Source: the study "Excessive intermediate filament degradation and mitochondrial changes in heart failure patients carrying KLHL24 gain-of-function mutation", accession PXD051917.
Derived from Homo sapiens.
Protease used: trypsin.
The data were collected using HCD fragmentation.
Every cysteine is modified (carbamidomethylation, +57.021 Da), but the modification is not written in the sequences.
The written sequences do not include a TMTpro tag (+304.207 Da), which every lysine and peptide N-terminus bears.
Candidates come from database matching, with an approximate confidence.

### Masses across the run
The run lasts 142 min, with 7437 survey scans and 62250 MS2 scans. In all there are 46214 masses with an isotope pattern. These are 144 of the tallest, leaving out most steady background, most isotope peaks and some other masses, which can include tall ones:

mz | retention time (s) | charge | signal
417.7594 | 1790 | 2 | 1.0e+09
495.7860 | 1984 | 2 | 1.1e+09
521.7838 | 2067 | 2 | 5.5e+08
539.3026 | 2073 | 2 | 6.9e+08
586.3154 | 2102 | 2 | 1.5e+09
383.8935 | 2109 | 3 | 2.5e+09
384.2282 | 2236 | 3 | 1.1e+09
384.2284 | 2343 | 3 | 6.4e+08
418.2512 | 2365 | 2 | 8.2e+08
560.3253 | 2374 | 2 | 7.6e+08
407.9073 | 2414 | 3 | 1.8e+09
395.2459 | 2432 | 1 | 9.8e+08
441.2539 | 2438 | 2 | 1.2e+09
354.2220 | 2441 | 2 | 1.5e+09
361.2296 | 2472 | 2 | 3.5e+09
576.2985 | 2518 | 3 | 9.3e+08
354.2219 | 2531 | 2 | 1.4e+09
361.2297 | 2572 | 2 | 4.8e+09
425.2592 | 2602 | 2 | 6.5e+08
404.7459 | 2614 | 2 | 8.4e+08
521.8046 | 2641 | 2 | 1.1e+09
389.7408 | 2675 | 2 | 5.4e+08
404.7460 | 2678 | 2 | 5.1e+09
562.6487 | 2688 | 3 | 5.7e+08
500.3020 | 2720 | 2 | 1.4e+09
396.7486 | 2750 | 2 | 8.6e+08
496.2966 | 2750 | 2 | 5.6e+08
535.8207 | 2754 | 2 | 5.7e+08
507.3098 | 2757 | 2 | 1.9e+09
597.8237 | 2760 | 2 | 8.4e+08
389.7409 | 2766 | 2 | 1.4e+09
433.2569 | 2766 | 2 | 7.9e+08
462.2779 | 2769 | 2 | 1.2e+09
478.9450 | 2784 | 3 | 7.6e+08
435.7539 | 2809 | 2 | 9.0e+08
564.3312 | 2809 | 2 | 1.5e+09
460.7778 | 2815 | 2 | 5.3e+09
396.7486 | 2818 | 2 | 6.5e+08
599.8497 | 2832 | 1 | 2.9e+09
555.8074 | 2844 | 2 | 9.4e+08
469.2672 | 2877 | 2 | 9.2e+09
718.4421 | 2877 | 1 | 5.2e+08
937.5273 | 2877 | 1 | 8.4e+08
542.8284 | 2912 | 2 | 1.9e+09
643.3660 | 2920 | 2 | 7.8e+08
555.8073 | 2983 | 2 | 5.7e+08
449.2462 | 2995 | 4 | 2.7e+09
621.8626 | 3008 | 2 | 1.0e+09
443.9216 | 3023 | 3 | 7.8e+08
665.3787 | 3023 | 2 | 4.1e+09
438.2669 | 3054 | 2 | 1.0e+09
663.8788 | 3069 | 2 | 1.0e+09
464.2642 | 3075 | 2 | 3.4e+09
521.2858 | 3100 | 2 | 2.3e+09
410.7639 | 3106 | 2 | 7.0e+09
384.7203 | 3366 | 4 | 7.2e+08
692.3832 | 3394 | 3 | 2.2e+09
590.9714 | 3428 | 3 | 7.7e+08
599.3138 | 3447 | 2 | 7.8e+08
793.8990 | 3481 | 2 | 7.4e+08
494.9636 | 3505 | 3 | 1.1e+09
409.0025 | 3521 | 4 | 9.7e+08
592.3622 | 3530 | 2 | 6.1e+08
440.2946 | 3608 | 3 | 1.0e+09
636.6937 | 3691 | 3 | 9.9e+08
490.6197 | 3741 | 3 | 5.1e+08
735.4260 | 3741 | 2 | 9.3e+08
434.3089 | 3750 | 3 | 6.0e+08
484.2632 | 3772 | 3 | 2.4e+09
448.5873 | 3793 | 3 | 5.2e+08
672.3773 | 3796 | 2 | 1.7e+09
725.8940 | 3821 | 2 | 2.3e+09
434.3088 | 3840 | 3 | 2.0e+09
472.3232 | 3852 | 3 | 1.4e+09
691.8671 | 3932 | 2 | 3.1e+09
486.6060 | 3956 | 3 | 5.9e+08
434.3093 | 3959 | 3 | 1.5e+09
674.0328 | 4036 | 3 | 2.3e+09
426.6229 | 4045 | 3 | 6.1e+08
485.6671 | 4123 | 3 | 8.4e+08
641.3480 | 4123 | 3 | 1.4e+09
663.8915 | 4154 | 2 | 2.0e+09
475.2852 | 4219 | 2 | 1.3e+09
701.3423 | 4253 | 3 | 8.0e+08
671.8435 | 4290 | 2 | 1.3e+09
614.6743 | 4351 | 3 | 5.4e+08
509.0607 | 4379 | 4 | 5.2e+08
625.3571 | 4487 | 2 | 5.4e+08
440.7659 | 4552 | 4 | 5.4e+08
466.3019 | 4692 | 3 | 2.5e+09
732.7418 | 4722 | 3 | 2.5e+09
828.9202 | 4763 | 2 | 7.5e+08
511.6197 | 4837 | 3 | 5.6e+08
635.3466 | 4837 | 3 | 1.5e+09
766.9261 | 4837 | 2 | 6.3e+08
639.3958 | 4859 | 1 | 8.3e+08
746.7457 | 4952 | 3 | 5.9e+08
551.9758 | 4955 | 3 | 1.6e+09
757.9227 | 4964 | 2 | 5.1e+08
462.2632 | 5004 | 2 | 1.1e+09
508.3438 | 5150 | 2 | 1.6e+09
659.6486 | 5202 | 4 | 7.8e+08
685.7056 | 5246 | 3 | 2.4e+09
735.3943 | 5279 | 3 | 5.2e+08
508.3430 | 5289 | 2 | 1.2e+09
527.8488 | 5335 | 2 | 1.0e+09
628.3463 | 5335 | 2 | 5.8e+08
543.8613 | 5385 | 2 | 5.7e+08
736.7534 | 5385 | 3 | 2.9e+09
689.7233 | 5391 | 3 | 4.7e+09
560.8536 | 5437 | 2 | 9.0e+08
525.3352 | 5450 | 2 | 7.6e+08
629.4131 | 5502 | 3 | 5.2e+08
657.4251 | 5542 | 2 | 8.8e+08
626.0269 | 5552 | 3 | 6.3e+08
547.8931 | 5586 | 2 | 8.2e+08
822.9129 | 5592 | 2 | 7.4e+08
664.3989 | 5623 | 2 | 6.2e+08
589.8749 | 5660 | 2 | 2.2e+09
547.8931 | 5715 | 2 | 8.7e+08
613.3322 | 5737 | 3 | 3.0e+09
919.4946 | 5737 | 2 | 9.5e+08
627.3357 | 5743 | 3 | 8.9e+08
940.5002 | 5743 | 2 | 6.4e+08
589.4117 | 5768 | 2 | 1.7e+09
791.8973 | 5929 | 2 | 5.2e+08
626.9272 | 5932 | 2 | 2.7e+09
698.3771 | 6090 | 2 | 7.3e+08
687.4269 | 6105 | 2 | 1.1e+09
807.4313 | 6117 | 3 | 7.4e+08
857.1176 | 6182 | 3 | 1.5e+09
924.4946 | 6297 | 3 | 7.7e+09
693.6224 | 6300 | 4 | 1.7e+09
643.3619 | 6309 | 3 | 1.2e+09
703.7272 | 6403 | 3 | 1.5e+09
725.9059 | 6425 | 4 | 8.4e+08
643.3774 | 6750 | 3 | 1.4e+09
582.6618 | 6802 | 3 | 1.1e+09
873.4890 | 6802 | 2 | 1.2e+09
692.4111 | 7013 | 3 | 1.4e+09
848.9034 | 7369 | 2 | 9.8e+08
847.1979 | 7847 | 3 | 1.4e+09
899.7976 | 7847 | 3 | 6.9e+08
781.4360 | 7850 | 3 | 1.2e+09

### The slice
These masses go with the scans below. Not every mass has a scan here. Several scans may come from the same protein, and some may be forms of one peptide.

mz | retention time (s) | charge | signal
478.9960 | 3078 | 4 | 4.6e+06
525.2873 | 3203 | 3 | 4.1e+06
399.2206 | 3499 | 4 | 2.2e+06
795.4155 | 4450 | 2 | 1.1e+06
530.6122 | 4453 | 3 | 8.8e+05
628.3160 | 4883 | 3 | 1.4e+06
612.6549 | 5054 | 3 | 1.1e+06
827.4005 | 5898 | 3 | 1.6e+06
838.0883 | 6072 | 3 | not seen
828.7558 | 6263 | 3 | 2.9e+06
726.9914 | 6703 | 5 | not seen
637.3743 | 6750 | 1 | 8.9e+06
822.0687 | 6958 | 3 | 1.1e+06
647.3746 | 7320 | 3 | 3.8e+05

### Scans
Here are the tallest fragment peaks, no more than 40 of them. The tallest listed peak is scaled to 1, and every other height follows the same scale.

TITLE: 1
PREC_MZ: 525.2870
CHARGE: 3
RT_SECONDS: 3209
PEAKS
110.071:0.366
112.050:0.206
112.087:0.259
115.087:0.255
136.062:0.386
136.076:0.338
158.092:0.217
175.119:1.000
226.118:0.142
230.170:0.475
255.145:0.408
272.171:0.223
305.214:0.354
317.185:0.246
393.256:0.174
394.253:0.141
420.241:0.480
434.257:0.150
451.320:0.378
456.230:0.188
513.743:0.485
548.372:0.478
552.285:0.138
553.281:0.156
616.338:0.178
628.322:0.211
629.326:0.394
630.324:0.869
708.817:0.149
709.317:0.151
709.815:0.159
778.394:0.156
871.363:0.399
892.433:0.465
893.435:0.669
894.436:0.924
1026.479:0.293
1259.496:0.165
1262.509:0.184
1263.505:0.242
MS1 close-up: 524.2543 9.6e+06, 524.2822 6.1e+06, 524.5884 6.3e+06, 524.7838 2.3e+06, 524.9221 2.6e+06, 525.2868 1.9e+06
Assignments:
451.320 y1
548.372 y2
317.185 b3++
456.230 b5++
1026.479 b6
513.743 b6++
616.338 b3-NH3
893.435 b5-H2O
112.087 imm(R-NH3)
136.076 imm(Y)
305.214 whole tag
Leading candidate: RGDYDDPK
Certainty: very high, 98%
Source protein: General transcription factor 3C polypeptide 1 (GTF3C1, Q12789)

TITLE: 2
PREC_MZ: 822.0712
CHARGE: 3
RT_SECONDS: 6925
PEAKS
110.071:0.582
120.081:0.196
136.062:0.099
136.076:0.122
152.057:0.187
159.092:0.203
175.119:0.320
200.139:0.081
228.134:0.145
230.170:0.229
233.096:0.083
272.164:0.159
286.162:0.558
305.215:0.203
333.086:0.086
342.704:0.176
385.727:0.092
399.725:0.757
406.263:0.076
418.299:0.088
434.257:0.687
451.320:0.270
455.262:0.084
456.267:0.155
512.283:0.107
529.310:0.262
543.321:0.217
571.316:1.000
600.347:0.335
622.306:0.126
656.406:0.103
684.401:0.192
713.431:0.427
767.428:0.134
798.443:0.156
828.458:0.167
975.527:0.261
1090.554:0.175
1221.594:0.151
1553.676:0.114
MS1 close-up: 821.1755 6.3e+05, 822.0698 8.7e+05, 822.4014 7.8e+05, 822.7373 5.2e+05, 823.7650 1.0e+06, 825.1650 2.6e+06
Assignments:
175.119 y1
529.310 y5
600.347 y6
713.431 y7
828.458 y8
975.527 y9
1090.554 y10
1221.594 y11
1553.676 y14
434.257 b1
571.316 b2
286.162 b2++
684.401 b3
342.704 b3++
798.443 b4
399.725 b4++
456.267 b5++
622.306 b8++
455.262 y4-NH3
228.134 y4-NH3++
512.283 y5-NH3
406.263 a1
543.321 a2
656.406 a3
333.086 GCD internal
110.071 imm(H)
120.081 imm(F)
305.215 whole tag
Leading candidate: EHINLGCDMDFDIAGPSIR
Certainty: very high, 99%
Source protein: Non-selective voltage-gated ion channel VDAC1 (VDAC1, P21796)

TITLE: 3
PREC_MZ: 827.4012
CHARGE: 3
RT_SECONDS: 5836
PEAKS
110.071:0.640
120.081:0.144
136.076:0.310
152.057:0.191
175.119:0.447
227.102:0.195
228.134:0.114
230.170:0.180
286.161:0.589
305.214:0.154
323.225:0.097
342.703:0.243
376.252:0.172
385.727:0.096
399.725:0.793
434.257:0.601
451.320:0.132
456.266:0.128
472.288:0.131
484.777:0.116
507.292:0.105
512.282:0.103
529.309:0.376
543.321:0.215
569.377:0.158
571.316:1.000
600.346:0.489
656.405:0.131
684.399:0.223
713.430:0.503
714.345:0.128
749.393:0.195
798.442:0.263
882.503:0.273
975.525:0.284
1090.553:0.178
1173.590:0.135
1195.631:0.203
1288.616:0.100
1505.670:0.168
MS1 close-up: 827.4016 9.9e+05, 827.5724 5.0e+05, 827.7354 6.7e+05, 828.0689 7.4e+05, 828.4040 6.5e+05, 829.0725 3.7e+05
Relative to scan 2, the neutral mass is about 15.99 Da heavier. Recurring here: that scan's b4++, b5++, y1, y5, y6, y7, y9 and y10.
Assignments:
175.119 y1
472.288 y4
529.309 y5
600.346 y6
713.430 y7
975.525 y9
1090.553 y10
434.257 b1
571.316 b2
286.161 b2++
684.399 b3
342.703 b3++
798.442 b4
399.725 b4++
456.266 b5++
484.777 b6++
1505.670 b10
228.134 y4-NH3++
512.282 y5-NH3
1173.590 y11-CH4SO
1288.616 y12-CH4SO
543.321 a2
656.405 a3
110.071 imm(H)
120.081 imm(F)
305.214 whole tag
Leading candidate: EHINLGCDM(ox)DFDIAGPSIR
Certainty: very high, 99%
Source protein: Non-selective voltage-gated ion channel VDAC1 (VDAC1, P21796)

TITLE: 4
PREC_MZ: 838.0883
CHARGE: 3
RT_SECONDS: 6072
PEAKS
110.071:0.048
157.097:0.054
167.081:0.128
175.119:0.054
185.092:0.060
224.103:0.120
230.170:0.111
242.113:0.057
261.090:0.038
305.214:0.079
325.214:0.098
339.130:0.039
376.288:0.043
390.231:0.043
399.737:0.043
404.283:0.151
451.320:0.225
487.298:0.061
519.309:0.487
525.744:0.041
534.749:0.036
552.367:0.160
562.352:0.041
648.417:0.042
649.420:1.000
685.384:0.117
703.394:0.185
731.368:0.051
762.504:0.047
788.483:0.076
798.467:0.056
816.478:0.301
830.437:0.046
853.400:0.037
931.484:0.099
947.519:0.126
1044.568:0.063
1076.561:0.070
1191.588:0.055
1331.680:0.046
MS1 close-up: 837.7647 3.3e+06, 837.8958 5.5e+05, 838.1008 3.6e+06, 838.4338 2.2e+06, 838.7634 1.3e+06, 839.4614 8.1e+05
Assignments:
175.119 y1
487.298 y4
731.368 y6
830.437 y7
931.484 y8
1044.568 y9
1331.680 y12
853.400 b4
305.214 whole tag
Leading candidate: W(diox)NTDNTLGTEITVEDQLAR
Certainty: very low, 35%
Source protein: Non-selective voltage-gated ion channel VDAC1 (VDAC1, P21796), if the peptide is right

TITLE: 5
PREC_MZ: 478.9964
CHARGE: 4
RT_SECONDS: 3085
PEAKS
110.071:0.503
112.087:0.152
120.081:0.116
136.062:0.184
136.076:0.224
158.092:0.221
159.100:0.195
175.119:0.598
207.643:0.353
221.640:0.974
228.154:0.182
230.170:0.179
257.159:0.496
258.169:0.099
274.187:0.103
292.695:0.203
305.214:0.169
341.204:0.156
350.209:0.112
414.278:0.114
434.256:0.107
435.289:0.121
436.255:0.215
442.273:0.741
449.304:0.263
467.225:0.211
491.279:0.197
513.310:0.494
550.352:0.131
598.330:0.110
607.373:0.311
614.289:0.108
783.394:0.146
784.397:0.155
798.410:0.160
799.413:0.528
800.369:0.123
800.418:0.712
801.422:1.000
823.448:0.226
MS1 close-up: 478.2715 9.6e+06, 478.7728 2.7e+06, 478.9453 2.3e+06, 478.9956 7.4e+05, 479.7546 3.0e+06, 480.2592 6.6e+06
Assignments:
175.119 y1
598.330 y5
614.289 y10++
436.255 b1
801.422 b4
158.092 y1-NH3
110.071 imm(H)
112.087 imm(R-NH3)
305.214 whole tag
Leading candidate: MLHDNRN(deam)EPTQPR
Certainty: low, 40%
Competing matches: MLHDN(deam)RNEPTQPR [very low, 15%]
The fragments leave the site open.
Source protein: PDZ and LIM domain protein 3 (PDLIM3, Q53GG5), if the peptide is right

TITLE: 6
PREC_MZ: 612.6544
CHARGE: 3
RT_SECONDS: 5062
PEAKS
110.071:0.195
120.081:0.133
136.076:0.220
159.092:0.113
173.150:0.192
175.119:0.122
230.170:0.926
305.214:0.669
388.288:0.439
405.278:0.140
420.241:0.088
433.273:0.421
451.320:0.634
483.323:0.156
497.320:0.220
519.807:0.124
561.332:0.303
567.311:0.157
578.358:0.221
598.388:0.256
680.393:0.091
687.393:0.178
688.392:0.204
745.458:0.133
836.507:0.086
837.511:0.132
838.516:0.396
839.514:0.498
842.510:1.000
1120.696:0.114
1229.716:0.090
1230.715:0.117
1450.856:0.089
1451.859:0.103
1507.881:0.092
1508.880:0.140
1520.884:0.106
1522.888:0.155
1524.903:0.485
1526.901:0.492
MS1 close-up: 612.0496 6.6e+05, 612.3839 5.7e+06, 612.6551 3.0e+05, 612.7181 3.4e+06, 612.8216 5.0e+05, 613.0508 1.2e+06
Assignments:
451.320 y1
420.241 b1
567.311 b2
680.393 b3
120.081 imm(F)
305.214 whole tag
Leading candidate: DFLGSSEESEK
Certainty: high, 90%
Source protein: Lethal(2) giant larvae protein homolog 1 (LLGL1, Q15334)

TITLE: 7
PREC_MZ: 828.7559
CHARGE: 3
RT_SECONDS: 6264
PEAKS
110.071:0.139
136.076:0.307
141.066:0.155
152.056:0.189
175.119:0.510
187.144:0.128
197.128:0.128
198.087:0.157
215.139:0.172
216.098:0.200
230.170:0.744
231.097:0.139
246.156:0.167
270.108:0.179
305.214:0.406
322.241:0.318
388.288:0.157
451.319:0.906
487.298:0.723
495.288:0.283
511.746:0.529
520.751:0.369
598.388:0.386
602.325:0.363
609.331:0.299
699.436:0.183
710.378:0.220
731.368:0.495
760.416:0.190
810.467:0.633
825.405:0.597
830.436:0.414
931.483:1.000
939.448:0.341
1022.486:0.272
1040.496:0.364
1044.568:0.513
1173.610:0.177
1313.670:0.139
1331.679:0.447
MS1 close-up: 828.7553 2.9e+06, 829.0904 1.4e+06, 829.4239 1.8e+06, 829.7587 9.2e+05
Assignments:
175.119 y1
246.156 y2
487.298 y4
602.325 y5
731.368 y6
830.436 y7
931.483 y8
1044.568 y9
1173.610 y10
1331.679 y12
495.288 b1
609.331 b2
710.378 b3
825.405 b4
939.448 b5
1040.496 b6
1313.670 y12-H2O
1022.486 b6-H2O
187.144 TL-CO internal
197.128 TL-H2O internal
198.087 NT-H2O internal
215.139 TL internal
216.098 NT internal
231.097 TE internal
305.214 whole tag
Leading candidate: W(kyn)NTDNTLGTEITVEDQLAR
Certainty: high, 90%
Source protein: Non-selective voltage-gated ion channel VDAC1 (VDAC1, P21796)

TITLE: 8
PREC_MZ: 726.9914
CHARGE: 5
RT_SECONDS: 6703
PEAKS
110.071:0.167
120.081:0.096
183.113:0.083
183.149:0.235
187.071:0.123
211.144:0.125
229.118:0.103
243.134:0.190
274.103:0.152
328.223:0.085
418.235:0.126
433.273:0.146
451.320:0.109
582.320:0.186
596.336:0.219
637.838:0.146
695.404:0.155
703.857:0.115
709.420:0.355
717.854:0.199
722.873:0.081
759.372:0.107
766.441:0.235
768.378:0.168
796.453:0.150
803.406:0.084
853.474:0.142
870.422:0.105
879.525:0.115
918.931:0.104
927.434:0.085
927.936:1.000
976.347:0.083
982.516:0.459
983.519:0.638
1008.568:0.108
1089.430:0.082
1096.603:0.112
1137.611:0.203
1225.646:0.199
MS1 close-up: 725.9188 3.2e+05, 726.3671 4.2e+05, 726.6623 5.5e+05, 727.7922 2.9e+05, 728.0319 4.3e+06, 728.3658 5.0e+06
Assignments: -
Leading candidate: not identified

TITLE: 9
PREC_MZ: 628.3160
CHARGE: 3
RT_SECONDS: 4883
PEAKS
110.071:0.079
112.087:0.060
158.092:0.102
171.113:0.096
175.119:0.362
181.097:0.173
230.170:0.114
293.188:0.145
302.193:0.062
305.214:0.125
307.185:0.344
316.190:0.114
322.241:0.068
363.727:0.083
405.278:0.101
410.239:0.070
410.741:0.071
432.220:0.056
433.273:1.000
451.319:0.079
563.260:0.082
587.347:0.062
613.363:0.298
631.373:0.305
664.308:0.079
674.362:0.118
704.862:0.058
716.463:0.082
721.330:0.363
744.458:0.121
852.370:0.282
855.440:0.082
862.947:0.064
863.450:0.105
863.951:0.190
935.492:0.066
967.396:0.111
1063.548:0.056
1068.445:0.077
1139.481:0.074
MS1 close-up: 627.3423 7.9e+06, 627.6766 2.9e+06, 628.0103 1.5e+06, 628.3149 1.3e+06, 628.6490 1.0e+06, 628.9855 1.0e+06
Assignments:
175.119 y1
432.220 y3
563.260 y4
664.308 y5
721.330 y6
852.370 y7
967.396 y8
1068.445 y9
1139.481 y10
433.273 b1
631.373 b3
744.458 b4
158.092 y1-NH3
613.363 b3-H2O
405.278 a1
716.463 a4
112.087 imm(R-NH3)
305.214 whole tag
Leading candidate: QPTLATDMGTMQER
Certainty: very high, 99%
Source protein: ATP synthase F(1) complex subunit beta, mitochondrial (ATP5F1B, P06576)

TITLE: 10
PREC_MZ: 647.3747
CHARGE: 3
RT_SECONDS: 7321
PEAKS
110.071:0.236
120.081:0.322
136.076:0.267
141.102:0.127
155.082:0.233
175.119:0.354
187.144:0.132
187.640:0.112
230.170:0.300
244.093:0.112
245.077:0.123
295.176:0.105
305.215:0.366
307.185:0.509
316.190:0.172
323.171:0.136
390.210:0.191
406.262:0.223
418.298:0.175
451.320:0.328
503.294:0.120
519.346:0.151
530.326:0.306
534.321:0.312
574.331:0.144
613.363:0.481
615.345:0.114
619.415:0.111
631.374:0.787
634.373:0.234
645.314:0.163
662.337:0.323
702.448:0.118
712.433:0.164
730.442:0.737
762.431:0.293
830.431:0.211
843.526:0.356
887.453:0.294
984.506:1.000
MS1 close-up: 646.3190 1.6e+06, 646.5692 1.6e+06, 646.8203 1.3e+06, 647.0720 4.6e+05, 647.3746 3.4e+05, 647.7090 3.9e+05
Assignments:
175.119 y1
662.337 y5
830.431 y7
887.453 y8
984.506 y9
530.326 b2
631.374 b3
730.442 b4
843.526 b5
645.314 y5-NH3
613.363 b3-H2O
712.433 b4-H2O
702.448 a4
155.082 PG internal
323.171 PGPA internal
120.081 imm(F)
305.215 whole tag
Leading candidate: PQTVILPGPAPWGFR
Certainty: very high, 99%
Source protein: PDZ and LIM domain protein 3 (PDLIM3, Q53GG5)
Apparently also in the isolation window: TLDQVLEDVDQCCQALSQR, charge 4, m/z 646.32; its peaks: y3 390.210, y4 503.294, b2 519.346, y5 574.331, b3 634.373, b4 762.431

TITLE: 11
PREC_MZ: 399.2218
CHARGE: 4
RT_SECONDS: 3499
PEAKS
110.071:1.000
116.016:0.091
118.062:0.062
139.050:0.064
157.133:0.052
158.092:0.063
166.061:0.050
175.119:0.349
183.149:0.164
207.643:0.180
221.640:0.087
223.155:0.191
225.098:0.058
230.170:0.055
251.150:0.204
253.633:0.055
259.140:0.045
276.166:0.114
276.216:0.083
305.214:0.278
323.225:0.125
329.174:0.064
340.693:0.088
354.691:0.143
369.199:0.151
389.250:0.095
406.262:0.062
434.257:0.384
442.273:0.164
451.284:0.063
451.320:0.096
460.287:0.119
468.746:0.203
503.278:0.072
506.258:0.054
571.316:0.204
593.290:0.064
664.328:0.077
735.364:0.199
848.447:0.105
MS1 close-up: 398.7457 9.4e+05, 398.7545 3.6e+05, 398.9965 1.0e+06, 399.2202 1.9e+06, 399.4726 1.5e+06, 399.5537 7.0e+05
Assignments:
175.119 y1
276.166 y2
389.250 y3
460.287 y4
434.257 b1
571.316 b2
354.691 b3++
468.746 b5++
158.092 y1-NH3
259.140 y2-NH3
442.273 y4-H2O
221.640 y4-H2O++
503.278 y9-H2O++
406.262 a1
223.155 HI-CO internal
251.150 HI internal
110.071 imm(H)
305.214 whole tag
Leading candidate: EHHIDPTAITR
Certainty: very high, 99%
Source protein: Plasmanylethanolamine desaturase 1 (PEDS1, A5PLL7)

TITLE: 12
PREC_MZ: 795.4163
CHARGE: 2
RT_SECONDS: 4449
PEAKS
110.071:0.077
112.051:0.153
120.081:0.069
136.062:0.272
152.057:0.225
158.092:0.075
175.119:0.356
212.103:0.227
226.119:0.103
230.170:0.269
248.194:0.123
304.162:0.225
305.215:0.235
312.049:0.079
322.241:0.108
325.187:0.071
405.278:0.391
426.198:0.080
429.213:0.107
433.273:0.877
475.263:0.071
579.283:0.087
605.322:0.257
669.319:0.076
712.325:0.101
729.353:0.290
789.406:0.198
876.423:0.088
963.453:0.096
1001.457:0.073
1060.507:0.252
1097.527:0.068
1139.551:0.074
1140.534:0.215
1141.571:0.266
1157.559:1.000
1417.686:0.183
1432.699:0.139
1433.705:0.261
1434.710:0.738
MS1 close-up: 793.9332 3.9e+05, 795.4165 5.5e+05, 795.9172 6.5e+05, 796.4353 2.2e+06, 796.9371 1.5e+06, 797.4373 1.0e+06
Assignments:
175.119 y1
304.162 y2
729.353 y7
876.423 y8
963.453 y9
1060.507 y10
1157.559 y11
579.283 y11++
433.273 b1
158.092 y1-NH3
712.325 y7-NH3
1139.551 y11-H2O
1140.534 y11-NH3
405.278 a1
226.119 PGA internal
426.198 PGAAE internal
429.213 PPSF internal
120.081 imm(F)
305.215 whole tag
Leading candidate: QPPSFPGAAEER
Certainty: very high, 99%
Source protein: General transcription factor 3C polypeptide 1 (GTF3C1, Q12789)

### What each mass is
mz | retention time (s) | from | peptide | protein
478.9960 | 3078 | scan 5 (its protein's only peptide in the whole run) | MLHDNRN(deam)EPTQPR (only a guess) | PDLIM3, if the peptide is right (rests on one peptide)
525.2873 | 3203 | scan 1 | RGDYDDPK | GTF3C1
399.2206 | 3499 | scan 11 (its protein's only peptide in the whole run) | EHHIDPTAITR | PEDS1 (rests on one peptide)
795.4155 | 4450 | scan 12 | QPPSFPGAAEER | GTF3C1
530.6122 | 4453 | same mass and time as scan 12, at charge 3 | QPPSFPGAAEER | GTF3C1
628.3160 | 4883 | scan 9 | QPTLATDMGTMQER | ATP5F1B
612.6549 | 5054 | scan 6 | DFLGSSEESEK | LLGL1
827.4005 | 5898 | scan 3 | EHINLGCDM(ox)DFDIAGPSIR | VDAC1
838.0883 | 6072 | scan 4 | W(diox)NTDNTLGTEITVEDQLAR (only a guess) | VDAC1, if the peptide is right
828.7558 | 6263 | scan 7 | W(kyn)NTDNTLGTEITVEDQLAR | VDAC1
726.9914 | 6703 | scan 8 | unknown | -
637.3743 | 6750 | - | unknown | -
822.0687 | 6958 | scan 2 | EHINLGCDMDFDIAGPSIR | VDAC1
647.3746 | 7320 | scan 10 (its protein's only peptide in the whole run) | PQTVILPGPAPWGFR | PDLIM3 (rests on one peptide)

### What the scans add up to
- Scans 1 and 12: 2 peptides of General transcription factor 3C polypeptide 1 (GTF3C1, Q12789). These scans cover residues 531-542 and 1354-1361 of its 2109 residues.
- Scans 2, 3 and 7: 2 peptides of Non-selective voltage-gated ion channel VDAC1 (VDAC1, P21796). These scans cover residues 75-93 and 121-139 of its 283 residues. Scan 4 may belong here too.